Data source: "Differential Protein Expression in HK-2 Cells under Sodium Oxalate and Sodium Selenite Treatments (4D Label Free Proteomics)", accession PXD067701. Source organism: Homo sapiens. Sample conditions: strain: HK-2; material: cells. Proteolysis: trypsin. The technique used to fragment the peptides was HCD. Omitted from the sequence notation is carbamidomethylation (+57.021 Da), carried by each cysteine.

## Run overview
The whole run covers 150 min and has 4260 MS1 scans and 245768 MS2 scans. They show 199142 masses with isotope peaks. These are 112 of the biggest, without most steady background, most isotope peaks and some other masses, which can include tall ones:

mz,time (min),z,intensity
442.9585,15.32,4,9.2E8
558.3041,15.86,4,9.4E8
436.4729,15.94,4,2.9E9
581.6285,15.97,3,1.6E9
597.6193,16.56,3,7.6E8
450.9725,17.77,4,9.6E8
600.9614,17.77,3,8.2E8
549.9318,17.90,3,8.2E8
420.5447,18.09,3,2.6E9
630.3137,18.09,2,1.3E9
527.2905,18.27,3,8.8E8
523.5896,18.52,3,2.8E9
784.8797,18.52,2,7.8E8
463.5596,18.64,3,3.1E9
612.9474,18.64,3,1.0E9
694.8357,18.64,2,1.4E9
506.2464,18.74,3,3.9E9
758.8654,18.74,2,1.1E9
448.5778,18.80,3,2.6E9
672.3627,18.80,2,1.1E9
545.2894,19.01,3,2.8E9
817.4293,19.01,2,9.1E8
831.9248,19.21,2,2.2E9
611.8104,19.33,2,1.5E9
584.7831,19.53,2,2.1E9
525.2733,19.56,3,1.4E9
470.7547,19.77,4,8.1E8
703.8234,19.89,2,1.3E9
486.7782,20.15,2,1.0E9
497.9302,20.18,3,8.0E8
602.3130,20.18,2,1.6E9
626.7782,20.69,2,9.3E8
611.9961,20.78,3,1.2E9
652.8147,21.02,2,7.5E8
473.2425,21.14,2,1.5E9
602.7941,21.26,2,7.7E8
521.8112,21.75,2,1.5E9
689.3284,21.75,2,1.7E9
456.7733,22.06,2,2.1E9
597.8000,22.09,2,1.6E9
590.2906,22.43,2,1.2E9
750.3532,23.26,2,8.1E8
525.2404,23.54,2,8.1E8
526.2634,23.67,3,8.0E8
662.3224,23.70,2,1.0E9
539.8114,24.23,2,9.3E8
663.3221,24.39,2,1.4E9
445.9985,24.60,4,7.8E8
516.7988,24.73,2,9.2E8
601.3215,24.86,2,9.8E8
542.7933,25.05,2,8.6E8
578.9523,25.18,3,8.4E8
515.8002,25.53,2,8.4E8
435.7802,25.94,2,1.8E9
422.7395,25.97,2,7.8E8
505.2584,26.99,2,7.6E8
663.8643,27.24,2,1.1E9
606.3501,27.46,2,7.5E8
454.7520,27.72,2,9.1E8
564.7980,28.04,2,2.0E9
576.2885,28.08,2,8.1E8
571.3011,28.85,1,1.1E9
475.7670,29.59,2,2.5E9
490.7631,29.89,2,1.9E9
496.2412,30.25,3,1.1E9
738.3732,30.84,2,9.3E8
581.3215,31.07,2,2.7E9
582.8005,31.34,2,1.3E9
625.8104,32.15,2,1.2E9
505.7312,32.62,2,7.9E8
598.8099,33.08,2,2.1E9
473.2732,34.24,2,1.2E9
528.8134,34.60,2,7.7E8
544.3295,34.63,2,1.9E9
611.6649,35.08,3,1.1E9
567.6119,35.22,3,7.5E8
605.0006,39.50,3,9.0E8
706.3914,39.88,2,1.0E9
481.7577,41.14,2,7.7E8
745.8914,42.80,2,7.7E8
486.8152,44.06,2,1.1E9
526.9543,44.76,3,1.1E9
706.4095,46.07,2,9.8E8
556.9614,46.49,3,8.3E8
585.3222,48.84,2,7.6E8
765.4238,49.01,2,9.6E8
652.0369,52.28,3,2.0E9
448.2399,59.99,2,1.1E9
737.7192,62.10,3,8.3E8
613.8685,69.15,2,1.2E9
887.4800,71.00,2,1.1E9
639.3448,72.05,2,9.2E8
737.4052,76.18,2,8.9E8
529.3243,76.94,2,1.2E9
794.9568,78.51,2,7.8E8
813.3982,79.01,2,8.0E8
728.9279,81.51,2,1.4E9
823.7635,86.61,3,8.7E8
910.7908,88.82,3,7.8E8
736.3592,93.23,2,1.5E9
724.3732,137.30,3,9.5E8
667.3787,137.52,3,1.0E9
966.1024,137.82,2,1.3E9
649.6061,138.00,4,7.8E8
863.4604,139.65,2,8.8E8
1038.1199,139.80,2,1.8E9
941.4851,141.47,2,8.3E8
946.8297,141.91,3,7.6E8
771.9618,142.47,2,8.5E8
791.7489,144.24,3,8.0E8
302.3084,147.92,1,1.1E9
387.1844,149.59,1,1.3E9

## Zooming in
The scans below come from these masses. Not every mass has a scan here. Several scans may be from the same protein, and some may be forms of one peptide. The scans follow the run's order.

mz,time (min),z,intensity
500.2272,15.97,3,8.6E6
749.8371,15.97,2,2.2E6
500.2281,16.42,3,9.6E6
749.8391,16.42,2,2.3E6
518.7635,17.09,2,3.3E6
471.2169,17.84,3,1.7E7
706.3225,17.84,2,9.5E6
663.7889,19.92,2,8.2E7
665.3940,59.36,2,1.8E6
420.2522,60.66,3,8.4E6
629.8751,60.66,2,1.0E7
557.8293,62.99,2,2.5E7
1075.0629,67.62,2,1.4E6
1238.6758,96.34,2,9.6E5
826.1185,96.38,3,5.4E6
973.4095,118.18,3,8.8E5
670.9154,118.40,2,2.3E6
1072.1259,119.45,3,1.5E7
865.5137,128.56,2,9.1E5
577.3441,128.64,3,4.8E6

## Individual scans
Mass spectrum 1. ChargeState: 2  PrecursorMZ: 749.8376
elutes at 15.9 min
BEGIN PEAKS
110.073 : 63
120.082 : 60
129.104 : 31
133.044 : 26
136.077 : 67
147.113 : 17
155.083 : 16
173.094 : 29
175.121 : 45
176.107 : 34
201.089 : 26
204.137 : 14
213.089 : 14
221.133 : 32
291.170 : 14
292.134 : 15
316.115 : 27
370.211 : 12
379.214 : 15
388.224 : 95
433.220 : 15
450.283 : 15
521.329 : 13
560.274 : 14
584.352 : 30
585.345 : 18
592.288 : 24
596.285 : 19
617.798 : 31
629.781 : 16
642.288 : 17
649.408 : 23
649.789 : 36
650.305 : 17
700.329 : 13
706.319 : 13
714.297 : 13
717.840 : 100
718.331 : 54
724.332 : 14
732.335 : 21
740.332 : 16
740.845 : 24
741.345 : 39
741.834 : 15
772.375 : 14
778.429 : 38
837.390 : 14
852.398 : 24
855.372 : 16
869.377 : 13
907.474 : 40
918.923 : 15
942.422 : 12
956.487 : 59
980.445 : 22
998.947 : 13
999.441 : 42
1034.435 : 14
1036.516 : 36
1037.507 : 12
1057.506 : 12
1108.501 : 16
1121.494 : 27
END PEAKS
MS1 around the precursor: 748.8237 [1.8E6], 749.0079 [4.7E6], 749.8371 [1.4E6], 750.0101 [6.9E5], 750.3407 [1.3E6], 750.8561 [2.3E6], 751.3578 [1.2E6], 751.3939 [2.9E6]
Assigned peaks: 175.121 is y(1); 450.283 is y(3); 521.329 is y(4); 778.429 is y(6); 907.474 is y(7); 1036.516 is y(8); 592.288 is y(9)^2; 649.789 is y(10)^2; 714.297 is y(11)^2; 201.089 is b(2); 316.115 is b(3); 617.798 is y(10)-CH4SO^2; 173.094 is a(2); 717.840 is precursor-CH4SO^2; 120.082 is immonium F
Peptide matches:
1. AEDM(ox)EEEQAFKR: 0.99
Source protein: Heterogeneous nuclear ribonucleoprotein K (HNRNPK, P61978)

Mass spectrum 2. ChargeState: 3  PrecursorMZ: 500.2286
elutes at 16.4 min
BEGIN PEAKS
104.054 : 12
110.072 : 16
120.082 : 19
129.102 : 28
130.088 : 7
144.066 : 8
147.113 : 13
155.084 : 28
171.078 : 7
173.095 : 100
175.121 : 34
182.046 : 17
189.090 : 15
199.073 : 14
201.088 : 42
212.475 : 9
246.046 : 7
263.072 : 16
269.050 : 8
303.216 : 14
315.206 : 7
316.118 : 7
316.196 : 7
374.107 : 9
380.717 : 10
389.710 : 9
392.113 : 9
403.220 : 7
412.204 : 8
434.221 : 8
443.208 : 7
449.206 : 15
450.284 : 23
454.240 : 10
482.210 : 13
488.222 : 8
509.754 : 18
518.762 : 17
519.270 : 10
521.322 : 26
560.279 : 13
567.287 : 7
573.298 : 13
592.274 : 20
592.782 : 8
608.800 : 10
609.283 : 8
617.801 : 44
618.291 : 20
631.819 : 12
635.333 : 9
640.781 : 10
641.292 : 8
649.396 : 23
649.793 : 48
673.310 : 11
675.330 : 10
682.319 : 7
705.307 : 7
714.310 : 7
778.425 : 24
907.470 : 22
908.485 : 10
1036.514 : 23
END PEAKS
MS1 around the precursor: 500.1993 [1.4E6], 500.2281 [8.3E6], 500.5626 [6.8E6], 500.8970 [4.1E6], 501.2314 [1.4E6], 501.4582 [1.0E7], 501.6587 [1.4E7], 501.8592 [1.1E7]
The same neutral mass as scan 1, in a different charge state and at about the same time. Recurring here: that scan's y(3), y(4), y(6), y(7), y(8), y(9)^2, y(10)^2 and y(11)^2.
Assigned peaks: 175.121 is y(1); 303.216 is y(2); 450.284 is y(3); 521.322 is y(4); 778.425 is y(6); 389.710 is y(6)^2; 907.470 is y(7); 454.240 is y(7)^2; 1036.514 is y(8); 518.762 is y(8)^2; 592.274 is y(9)^2; 649.793 is y(10)^2; 714.310 is y(11)^2; 201.088 is b(2); 316.118 is b(3); 380.717 is y(6)-H2O^2; 509.754 is y(8)-H2O^2; 560.279 is y(9)-CH4SO^2; 640.781 is y(10)-H2O^2; 682.319 is y(11)-CH4SO^2; 705.307 is y(11)-H2O^2; 173.095 is a(2); 263.072 is int(DM(ox)); 374.107 is int(EDM(ox)-H2O); 392.113 is int(EDM(ox)); 104.054 is immonium M; 120.082 is immonium F
Peptide matches:
1. AEDM(ox)EEEQAFKR: 0.99
Source protein: Heterogeneous nuclear ribonucleoprotein K (HNRNPK, P61978)

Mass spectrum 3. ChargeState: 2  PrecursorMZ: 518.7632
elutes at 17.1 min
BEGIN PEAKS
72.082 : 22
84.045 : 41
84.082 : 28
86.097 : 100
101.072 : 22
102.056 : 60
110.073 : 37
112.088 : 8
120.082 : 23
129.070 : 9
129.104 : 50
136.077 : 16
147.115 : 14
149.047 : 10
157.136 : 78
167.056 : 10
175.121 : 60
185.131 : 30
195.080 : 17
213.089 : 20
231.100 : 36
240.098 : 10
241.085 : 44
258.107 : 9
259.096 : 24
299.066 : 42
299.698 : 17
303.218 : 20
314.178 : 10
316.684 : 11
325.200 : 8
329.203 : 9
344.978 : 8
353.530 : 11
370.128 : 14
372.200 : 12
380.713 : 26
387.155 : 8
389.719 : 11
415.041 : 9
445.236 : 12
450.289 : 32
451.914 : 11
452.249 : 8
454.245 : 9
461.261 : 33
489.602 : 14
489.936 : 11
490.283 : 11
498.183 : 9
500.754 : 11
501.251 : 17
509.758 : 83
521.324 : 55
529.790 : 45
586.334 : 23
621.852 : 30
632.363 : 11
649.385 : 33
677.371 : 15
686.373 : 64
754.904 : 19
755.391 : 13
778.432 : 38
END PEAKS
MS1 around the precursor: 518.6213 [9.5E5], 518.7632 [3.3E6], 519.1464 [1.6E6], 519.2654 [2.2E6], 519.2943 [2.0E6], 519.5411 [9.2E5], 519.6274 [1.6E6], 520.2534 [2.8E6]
Relative to scan 1, the neutral mass is about 462.15 Da lighter. The peaks in common include that scan's y(1), y(3), y(4) and y(6).
Assigned peaks: 175.121 is y(1); 303.218 is y(2); 450.289 is y(3); 521.324 is y(4); 649.385 is y(5); 325.200 is y(5)^2; 778.432 is y(6); 389.719 is y(6)^2; 454.245 is y(7)^2; 259.096 is b(2); 632.363 is y(5)-NH3; 316.684 is y(5)-NH3^2; 380.713 is y(6)-H2O^2; 445.236 is y(7)-H2O^2; 241.085 is b(2)-H2O; 370.128 is b(3)-H2O; 498.183 is b(4)-H2O; 102.056 is a(1); 231.100 is a(2); 509.758 is precursor-H2O^2; 387.155 is int(EEQ); 84.045 is immonium E-H2O; 84.082 is immonium K-NH3; 101.072 is immonium Q; 112.088 is immonium R-NH3; 120.082 is immonium F
Peptide matches:
1. EEEQAFKR: 0.99
Source protein: Heterogeneous nuclear ribonucleoprotein K (HNRNPK, P61978)

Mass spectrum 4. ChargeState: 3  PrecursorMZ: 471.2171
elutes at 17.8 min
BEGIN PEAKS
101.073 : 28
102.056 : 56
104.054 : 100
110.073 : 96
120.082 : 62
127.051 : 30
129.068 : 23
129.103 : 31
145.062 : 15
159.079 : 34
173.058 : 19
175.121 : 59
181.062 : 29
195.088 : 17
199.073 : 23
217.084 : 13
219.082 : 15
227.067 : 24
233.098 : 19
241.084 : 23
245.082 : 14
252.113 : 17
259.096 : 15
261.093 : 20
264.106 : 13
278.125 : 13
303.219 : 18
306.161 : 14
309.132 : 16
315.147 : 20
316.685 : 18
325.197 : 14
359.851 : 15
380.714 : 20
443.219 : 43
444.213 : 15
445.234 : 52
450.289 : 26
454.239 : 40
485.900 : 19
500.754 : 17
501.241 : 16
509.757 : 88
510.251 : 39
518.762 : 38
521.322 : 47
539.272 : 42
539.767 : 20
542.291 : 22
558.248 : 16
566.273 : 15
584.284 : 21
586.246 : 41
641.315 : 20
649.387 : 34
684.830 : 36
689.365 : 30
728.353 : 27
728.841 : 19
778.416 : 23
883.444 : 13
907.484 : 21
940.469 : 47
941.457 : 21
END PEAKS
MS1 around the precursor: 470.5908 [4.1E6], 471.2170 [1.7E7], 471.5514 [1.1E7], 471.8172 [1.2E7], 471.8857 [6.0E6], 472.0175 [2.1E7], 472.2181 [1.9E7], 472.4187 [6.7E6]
Compared with scan 3, this peptide measures about 375.12 Da heavier. Shared peaks include that scan's y(1), y(2), y(3), y(4), y(5), y(5)^2 and y(7)^2.
Assigned peaks: 175.121 is y(1); 303.219 is y(2); 450.289 is y(3); 521.322 is y(4); 649.387 is y(5); 325.197 is y(5)^2; 907.484 is y(7); 454.239 is y(7)^2; 518.762 is y(8)^2; 584.284 is y(9)^2; 245.082 is b(2); 316.685 is y(5)-NH3^2; 380.714 is y(6)-H2O^2; 445.234 is y(7)-H2O^2; 509.757 is y(8)-H2O^2; 510.251 is y(8)-NH3^2; 227.067 is b(2)-H2O; 102.056 is a(1); 217.084 is a(2); 233.098 is int(ME-CO); 241.084 is int(EE-H2O); 259.096 is int(EE); 261.093 is int(ME); 101.073 is immonium Q; 104.054 is immonium M; 120.082 is immonium F
Peptide matches:
1. EDMEEEQAFKR: 0.99
Source protein: Heterogeneous nuclear ribonucleoprotein K (HNRNPK, P61978)

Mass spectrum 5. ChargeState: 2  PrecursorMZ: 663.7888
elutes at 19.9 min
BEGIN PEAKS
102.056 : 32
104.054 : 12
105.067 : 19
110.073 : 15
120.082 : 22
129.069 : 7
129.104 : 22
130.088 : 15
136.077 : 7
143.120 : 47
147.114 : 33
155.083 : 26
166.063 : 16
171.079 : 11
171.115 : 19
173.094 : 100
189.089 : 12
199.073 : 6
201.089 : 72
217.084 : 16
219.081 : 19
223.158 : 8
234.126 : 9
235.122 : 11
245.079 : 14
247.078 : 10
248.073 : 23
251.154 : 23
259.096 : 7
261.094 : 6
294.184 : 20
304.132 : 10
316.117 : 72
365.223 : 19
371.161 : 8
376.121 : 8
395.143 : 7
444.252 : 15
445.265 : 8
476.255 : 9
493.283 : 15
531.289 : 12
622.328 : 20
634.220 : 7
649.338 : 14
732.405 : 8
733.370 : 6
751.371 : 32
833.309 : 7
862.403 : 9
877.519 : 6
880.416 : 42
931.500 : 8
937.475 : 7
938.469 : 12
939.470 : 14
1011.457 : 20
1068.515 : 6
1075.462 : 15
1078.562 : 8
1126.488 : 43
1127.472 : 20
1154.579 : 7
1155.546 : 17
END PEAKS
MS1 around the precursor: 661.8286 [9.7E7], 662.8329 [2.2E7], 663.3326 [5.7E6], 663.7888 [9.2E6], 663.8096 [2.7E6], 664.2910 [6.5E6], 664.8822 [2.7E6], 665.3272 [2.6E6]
Assigned peaks: 147.114 is y(1); 294.184 is y(2); 365.223 is y(3); 493.283 is y(4); 622.328 is y(5); 751.371 is y(6); 880.416 is y(7); 1011.457 is y(8); 1126.488 is y(9); 201.089 is b(2); 316.117 is b(3); 129.104 is y(1)-H2O; 130.088 is y(1)-NH3; 476.255 is y(4)-NH3; 862.403 is y(7)-H2O; 173.094 is a(2); 217.084 is int(ED-CO); 219.081 is int(DM-CO); 245.079 is int(ED); 247.078 is int(DM); 259.096 is int(EE); 261.094 is int(ME); 376.121 is int(EDM); 102.056 is immonium E; 104.054 is immonium M; 120.082 is immonium F
Peptide matches:
1. AEDMEEEQAFK: 0.99
Source protein: Heterogeneous nuclear ribonucleoprotein K (HNRNPK, P61978)

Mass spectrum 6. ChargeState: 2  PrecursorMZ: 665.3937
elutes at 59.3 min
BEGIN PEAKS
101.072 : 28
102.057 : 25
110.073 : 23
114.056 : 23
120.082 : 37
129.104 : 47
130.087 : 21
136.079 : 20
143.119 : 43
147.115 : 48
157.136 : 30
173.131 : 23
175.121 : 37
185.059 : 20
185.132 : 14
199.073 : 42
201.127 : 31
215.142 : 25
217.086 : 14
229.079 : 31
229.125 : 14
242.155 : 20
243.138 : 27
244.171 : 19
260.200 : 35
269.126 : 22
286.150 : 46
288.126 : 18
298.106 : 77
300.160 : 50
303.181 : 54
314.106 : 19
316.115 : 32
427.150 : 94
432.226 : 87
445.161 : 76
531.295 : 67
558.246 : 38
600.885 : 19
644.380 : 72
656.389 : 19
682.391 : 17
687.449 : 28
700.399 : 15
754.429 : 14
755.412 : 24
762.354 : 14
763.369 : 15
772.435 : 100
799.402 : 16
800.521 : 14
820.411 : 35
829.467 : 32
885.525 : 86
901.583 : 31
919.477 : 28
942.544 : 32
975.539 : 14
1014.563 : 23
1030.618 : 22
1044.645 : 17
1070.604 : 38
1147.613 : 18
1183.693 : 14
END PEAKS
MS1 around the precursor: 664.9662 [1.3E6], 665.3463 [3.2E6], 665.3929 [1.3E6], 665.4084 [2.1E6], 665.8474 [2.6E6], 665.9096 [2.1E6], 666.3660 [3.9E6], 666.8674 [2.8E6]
Assigned peaks: 147.115 is y(1); 687.449 is y(6); 901.583 is y(8); 1030.618 is y(9); 300.160 is b(3); 129.104 is y(1)-H2O; 130.087 is y(1)-NH3; 656.389 is precursor-H2O^2; 102.057 is immonium E
Peptide matches:
1. ADIETIGEILKK: 0.80
Source protein: Heterogeneous nuclear ribonucleoprotein K (HNRNPK, P61978), if the peptide is right

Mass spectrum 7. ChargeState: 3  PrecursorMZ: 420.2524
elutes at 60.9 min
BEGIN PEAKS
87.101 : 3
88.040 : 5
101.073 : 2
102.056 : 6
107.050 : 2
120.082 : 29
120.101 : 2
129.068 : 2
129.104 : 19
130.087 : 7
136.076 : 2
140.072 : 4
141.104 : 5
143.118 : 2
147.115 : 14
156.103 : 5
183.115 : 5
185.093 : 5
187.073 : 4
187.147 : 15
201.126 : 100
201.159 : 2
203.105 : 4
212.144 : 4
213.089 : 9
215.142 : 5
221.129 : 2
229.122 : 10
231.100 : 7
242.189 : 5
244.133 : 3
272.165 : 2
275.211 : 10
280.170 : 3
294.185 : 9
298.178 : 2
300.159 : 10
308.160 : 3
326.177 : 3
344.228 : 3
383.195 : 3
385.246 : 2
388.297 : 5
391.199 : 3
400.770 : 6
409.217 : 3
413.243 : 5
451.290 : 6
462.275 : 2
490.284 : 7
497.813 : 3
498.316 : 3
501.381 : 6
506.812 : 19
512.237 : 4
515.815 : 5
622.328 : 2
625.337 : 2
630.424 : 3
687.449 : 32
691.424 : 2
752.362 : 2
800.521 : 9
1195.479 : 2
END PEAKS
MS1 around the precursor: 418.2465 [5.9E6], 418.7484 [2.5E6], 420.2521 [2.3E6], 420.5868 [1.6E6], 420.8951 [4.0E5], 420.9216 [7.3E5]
Assigned peaks: 147.115 is y(1); 275.211 is y(2); 388.297 is y(3); 501.381 is y(4); 630.424 is y(5); 687.449 is y(6); 344.228 is y(6)^2; 400.770 is y(7)^2; 451.290 is y(8)^2; 515.815 is y(9)^2; 229.122 is b(2); 129.104 is y(1)-H2O; 130.087 is y(1)-NH3; 506.812 is y(9)-H2O^2; 88.040 is a(1); 201.126 is a(2); 187.073 is int(GE); 187.147 is int(TI-CO); 203.105 is int(ET-CO); 213.089 is int(ET-H2O); 215.142 is int(TI); 231.100 is int(ET); 242.189 is int(LK); 272.165 is int(TIG); 300.159 is int(IGE); 413.243 is int(IGEI); 102.056 is immonium E
Peptide matches:
1. DIETIGEILKK: 0.99
Source protein: Heterogeneous nuclear ribonucleoprotein K (HNRNPK, P61978)

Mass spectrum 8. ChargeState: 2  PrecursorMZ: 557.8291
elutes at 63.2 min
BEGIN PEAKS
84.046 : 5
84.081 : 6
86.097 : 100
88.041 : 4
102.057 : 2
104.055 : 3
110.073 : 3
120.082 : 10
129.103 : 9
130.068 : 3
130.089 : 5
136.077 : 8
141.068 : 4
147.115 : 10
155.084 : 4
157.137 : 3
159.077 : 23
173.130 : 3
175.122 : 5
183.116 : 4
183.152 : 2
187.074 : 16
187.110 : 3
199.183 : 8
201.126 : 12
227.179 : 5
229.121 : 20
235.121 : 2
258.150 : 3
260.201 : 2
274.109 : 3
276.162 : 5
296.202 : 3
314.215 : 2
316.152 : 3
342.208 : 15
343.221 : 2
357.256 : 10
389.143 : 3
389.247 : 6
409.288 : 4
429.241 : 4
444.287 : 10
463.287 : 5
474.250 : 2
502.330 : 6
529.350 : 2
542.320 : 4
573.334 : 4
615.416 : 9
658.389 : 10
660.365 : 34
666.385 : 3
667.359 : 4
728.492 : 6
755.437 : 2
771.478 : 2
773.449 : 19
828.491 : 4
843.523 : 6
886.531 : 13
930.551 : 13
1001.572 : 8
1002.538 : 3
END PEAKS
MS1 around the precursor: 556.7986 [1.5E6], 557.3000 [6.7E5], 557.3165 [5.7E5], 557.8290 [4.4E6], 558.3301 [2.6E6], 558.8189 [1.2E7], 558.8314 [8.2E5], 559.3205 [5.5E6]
Assigned peaks: 147.115 is y(1); 260.201 is y(2); 357.256 is y(3); 444.287 is y(4); 573.334 is y(5); 660.365 is y(6); 773.449 is y(7); 886.531 is y(8); 1001.572 is y(9); 229.121 is b(2); 342.208 is b(3); 542.320 is b(5); 129.103 is y(1)-H2O; 130.089 is y(1)-NH3; 755.437 is y(7)-H2O; 201.126 is a(2); 314.215 is a(3); 199.183 is int(LI-CO); 227.179 is int(LI); 429.241 is int(DLIS); 84.046 is immonium E-H2O; 84.081 is immonium K-NH3; 86.097 is immonium L/I; 88.041 is immonium D; 102.057 is immonium E
Peptide matches:
1. LDLISESPIK: 0.99
Source protein: Heterogeneous nuclear ribonucleoprotein K (HNRNPK, P61978)

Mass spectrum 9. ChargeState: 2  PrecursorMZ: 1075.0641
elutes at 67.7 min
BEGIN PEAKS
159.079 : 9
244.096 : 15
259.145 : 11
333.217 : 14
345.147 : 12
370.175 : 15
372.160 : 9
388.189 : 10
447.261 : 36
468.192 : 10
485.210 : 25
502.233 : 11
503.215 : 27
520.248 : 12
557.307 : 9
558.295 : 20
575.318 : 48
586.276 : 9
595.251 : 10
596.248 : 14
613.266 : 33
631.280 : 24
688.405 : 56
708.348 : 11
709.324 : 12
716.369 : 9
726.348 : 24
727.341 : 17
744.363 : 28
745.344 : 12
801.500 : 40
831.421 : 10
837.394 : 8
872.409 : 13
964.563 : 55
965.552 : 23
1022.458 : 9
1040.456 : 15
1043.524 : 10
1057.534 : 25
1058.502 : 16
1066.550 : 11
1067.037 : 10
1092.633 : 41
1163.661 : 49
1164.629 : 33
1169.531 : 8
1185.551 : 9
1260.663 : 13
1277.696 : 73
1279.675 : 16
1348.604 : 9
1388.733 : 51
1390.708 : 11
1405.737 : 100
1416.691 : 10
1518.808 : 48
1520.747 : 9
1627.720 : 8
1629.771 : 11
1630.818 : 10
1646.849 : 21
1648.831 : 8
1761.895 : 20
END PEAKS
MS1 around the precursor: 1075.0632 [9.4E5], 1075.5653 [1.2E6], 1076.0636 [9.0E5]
Assigned peaks: 333.217 is y(3); 447.261 is y(4); 575.318 is y(5); 688.405 is y(6); 801.500 is y(7); 964.563 is y(8); 1092.633 is y(9); 1163.661 is y(10); 1277.696 is y(11); 1405.737 is y(12); 1518.808 is y(13); 1761.895 is y(15); 159.079 is b(2); 388.189 is b(4); 503.215 is b(5); 631.280 is b(6); 744.363 is b(7); 872.409 is b(8); 1185.551 is b(11); 1348.604 is b(12); 557.307 is y(5)-H2O; 558.295 is y(5)-NH3; 1260.663 is y(11)-NH3; 1388.733 is y(12)-NH3; 370.175 is b(4)-H2O; 485.210 is b(5)-H2O; 613.266 is b(6)-H2O; 726.348 is b(7)-H2O; 727.341 is b(7)-NH3; 1040.456 is b(10)-NH3; 716.369 is a(7); 1066.550 is precursor-NH3^2; 244.096 is int(QD)
Peptide matches:
1. TGTQDQIQNAQYLLQNSVK: 0.99
Source protein: Heterogeneous nuclear ribonucleoprotein K (HNRNPK, P61978)

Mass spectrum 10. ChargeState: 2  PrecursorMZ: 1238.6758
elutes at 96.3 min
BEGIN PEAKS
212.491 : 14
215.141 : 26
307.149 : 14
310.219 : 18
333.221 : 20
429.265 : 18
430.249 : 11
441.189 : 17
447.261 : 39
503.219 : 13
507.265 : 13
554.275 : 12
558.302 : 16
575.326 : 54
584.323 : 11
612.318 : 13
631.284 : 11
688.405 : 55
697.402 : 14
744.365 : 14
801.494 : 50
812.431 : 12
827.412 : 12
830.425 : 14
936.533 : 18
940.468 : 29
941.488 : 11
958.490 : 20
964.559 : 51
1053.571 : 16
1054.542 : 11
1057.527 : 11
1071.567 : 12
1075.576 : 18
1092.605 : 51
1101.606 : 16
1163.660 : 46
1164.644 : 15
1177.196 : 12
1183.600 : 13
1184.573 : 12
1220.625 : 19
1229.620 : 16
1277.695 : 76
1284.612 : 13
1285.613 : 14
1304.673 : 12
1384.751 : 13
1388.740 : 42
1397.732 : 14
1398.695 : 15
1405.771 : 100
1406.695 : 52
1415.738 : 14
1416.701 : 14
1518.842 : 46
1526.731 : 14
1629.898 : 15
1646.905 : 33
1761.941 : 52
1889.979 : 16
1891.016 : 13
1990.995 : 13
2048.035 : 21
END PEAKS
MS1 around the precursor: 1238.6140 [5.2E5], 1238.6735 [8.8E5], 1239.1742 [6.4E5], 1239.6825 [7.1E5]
Compared with scan 9, this peptide measures about 327.22 Da heavier. Recurring here: that scan's y(3), y(4), y(5), y(6), y(7), y(8), y(10) and y(11). Moved by the same mass: that scan's b(5) to 830.425 (b(8) here), b(6) to 958.490 (b(9) here), b(7) to 1071.567 (b(10) here).
Assigned peaks: 333.221 is y(3); 447.261 is y(4); 575.326 is y(5); 688.405 is y(6); 801.494 is y(7); 964.559 is y(8); 1092.605 is y(9); 1163.660 is y(10); 1277.695 is y(11); 1405.771 is y(12); 1518.842 is y(13); 1646.905 is y(14); 1761.941 is y(15); 1889.979 is y(16); 1990.995 is y(17); 2048.035 is y(18); 215.141 is b(2); 429.265 is b(4); 830.425 is b(8); 958.490 is b(9); 1071.567 is b(10); 558.302 is y(5)-NH3; 1075.576 is y(9)-NH3; 1388.740 is y(12)-NH3; 1629.898 is y(14)-NH3; 310.219 is b(3)-H2O; 697.402 is b(7)-H2O; 812.431 is b(8)-H2O; 940.468 is b(9)-H2O; 1053.571 is b(10)-H2O; 1054.542 is b(10)-NH3
Peptide matches:
1. ITITGTQDQIQNAQYLLQNSVK: 0.99
Source protein: Heterogeneous nuclear ribonucleoprotein K (HNRNPK, P61978)

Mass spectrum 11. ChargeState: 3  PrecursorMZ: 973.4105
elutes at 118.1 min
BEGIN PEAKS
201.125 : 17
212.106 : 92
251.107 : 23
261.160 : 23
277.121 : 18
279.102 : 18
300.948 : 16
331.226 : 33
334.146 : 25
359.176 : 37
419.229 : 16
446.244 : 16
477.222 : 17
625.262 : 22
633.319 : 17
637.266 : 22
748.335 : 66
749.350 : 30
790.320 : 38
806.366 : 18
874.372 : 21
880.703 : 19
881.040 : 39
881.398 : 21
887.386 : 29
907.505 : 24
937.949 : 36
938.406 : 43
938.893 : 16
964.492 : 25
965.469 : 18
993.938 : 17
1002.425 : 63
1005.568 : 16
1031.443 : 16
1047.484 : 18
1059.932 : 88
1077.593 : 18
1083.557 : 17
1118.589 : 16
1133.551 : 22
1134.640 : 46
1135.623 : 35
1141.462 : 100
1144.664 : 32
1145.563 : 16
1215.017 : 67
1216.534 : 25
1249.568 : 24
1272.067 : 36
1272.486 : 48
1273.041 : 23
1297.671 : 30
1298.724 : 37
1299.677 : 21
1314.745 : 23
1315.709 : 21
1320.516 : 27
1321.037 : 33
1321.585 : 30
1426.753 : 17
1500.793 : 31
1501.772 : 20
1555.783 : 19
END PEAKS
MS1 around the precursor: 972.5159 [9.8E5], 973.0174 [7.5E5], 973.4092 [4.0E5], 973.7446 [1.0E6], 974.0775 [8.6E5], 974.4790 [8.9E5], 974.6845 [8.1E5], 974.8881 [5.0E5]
Assigned peaks: 331.226 is y(2); 446.244 is y(3); 748.335 is y(12)^2; 887.386 is y(14)^2; 1002.425 is y(16)^2; 1059.932 is y(17)^2; 1141.462 is y(18)^2; 1215.017 is y(19)^2; 880.703 is y(21)^3; 279.102 is b(2); 637.266 is b(5); 251.107 is a(2); 359.176 is int(PNF); 881.040 is y(21)^3 isotope
Peptide matches:
1. YDPNFYDETYDYGGFTMMFDDRR: 0.90
Source protein: Heterogeneous nuclear ribonucleoprotein K (HNRNPK, P61978)

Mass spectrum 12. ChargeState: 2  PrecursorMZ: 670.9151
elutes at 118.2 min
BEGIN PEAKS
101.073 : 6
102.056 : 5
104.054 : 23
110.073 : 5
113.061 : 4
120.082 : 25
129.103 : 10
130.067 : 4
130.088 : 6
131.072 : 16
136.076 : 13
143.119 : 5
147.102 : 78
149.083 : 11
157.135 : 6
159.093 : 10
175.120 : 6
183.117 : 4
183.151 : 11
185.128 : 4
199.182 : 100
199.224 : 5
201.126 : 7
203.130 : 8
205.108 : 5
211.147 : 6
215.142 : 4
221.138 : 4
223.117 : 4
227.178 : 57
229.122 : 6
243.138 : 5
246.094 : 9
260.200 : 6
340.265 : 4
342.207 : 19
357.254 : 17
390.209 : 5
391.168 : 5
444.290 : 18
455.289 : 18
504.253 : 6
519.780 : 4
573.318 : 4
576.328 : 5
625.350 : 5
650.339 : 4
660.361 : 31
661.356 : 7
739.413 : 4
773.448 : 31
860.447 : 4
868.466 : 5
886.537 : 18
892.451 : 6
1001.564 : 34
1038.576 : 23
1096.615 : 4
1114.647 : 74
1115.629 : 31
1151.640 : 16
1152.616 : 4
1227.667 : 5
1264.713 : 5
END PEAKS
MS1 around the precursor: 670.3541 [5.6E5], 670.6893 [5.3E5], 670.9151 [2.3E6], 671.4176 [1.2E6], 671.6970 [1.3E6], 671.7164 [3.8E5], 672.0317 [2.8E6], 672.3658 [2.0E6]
Compared with scan 8, this peptide measures about 226.17 Da heavier. Recurring here: that scan's y(2), y(3), y(4), y(6), y(7), y(8) and y(9). Moved by the same mass: scan 8's b(2) to 455.289 (b(4) here).
Assigned peaks: 260.200 is y(2); 357.254 is y(3); 444.290 is y(4); 660.361 is y(6); 773.448 is y(7); 886.537 is y(8); 1001.564 is y(9); 1114.647 is y(10); 227.178 is b(2); 340.265 is b(3); 455.289 is b(4); 129.103 is y(1)-H2O; 130.088 is y(1)-NH3; 199.182 is a(2); 183.151 is int(PI-CO); 201.126 is int(IS); 211.147 is int(PI); 229.122 is int(LD); 342.207 is int(ILD); 102.056 is immonium E
Peptide matches:
1. IILDLISESPIK: 0.99
Source protein: Heterogeneous nuclear ribonucleoprotein K (HNRNPK, P61978)

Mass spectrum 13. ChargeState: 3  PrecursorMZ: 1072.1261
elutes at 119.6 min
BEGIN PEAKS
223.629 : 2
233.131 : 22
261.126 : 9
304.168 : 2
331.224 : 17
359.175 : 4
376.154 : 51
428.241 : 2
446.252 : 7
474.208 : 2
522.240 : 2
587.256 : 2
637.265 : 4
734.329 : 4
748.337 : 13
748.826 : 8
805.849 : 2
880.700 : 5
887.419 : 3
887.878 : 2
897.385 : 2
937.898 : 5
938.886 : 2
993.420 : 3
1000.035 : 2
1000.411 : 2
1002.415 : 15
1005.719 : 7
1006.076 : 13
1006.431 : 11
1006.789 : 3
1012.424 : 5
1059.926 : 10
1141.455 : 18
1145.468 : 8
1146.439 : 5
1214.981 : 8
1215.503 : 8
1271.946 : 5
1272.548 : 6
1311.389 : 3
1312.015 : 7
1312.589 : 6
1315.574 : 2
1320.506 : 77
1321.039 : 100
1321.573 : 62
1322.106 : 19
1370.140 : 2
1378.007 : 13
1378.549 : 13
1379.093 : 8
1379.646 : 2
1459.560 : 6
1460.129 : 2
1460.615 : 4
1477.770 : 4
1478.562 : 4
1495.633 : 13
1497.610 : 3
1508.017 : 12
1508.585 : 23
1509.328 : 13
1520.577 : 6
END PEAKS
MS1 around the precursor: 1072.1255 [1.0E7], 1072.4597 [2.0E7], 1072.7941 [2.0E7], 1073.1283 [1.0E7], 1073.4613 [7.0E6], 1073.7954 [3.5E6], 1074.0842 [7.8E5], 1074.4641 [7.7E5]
Compared with scan 11, the neutral mass is about 296.15 Da heavier. Recurring here: scan 11's y(2), y(3), y(12)^2, y(16)^2, y(17)^2 and y(18)^2.
Assigned peaks: 331.224 is y(2); 446.252 is y(3); 223.629 is y(3)^2; 1495.633 is y(12); 748.337 is y(12)^2; 805.849 is y(13)^2; 937.898 is y(15)^2; 1002.415 is y(16)^2; 1059.926 is y(17)^2; 1141.455 is y(18)^2; 1214.981 is y(19)^2; 1459.560 is y(23)^2; 1520.577 is b(25)^2; 428.241 is y(3)-H2O; 1315.574 is y(11)-NH3; 993.420 is y(16)-H2O^2; 1312.015 is y(21)-NH3^2
Peptide matches:
1. AQPYDPNFYDETYDYGGFTMMFDDRR: 0.90
Source protein: Heterogeneous nuclear ribonucleoprotein K (HNRNPK, P61978)

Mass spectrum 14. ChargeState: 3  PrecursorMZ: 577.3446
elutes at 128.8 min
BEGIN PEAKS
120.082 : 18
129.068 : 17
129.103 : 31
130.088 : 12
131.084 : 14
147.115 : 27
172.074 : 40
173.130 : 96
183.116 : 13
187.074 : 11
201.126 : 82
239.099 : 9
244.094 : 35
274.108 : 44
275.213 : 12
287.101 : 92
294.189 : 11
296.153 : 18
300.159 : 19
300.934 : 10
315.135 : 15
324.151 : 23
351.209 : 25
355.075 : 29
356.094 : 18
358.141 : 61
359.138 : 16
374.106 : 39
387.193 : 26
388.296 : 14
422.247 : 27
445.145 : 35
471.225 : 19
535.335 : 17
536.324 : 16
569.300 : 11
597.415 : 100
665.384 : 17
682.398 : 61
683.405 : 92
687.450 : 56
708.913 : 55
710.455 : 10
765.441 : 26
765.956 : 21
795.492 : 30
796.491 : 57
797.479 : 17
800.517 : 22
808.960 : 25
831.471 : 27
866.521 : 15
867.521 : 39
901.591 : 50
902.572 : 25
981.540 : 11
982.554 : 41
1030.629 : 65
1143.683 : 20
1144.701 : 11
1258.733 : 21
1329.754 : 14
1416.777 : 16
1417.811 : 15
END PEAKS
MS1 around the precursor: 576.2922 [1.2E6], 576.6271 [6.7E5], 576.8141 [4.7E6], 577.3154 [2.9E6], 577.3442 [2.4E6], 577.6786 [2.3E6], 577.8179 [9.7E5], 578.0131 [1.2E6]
Compared with scan 7, the neutral mass is about 471.28 Da heavier. Shared peaks include scan 7's y(1), y(2), y(3) and y(6).
Assigned peaks: 147.115 is y(1); 275.213 is y(2); 388.296 is y(3); 687.450 is y(6); 800.517 is y(7); 901.591 is y(8); 1030.629 is y(9); 1143.683 is y(10); 1258.733 is y(11); 1329.754 is y(12); 665.384 is y(12)^2; 1416.777 is y(13); 708.913 is y(13)^2; 765.441 is y(14)^2; 808.960 is y(15)^2; 201.126 is b(2); 129.103 is y(1)-H2O; 130.088 is y(1)-NH3; 183.116 is b(2)-H2O; 569.300 is b(6)-H2O; 173.130 is a(2); 274.108 is int(SAD); 300.159 is int(ADI); 387.193 is int(ISAD)
Peptide matches:
1. LSISADIETIGEILKK: 0.99
Source protein: Heterogeneous nuclear ribonucleoprotein K (HNRNPK, P61978)

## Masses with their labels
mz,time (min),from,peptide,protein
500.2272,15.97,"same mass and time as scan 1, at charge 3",AEDM(ox)EEEQAFKR,HNRNPK
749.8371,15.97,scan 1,AEDM(ox)EEEQAFKR,HNRNPK
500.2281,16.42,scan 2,AEDM(ox)EEEQAFKR,HNRNPK
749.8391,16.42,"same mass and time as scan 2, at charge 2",AEDM(ox)EEEQAFKR,HNRNPK
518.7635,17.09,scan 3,EEEQAFKR,HNRNPK
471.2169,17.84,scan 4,EDMEEEQAFKR,HNRNPK
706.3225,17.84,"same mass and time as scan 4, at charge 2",EDMEEEQAFKR,HNRNPK
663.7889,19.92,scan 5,AEDMEEEQAFK,HNRNPK
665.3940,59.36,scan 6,ADIETIGEILKK (uncertain),"HNRNPK, if the peptide is right"
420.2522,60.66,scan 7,DIETIGEILKK,HNRNPK
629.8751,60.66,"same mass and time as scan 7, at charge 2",DIETIGEILKK,HNRNPK
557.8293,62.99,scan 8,LDLISESPIK,HNRNPK
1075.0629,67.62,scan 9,TGTQDQIQNAQYLLQNSVK,HNRNPK
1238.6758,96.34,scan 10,ITITGTQDQIQNAQYLLQNSVK,HNRNPK
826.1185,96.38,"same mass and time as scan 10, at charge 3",ITITGTQDQIQNAQYLLQNSVK,HNRNPK
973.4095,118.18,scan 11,YDPNFYDETYDYGGFTMMFDDRR,HNRNPK
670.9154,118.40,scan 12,IILDLISESPIK,HNRNPK
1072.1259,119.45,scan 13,AQPYDPNFYDETYDYGGFTMMFDDRR,HNRNPK
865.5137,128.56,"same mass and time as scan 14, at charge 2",LSISADIETIGEILKK,HNRNPK
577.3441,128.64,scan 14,LSISADIETIGEILKK,HNRNPK

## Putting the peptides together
- Scans 1, 2, 3, 4, 5, 7, 8, 9, 10, 11, 12, 13 and 14: 12 peptides of Heterogeneous nuclear ribonucleoprotein K (HNRNPK, P61978). These scans cover residues 24-35, 88-103, 208-219, 222-247 and 435-456 of its 463 residues. Scan 6 may belong here too.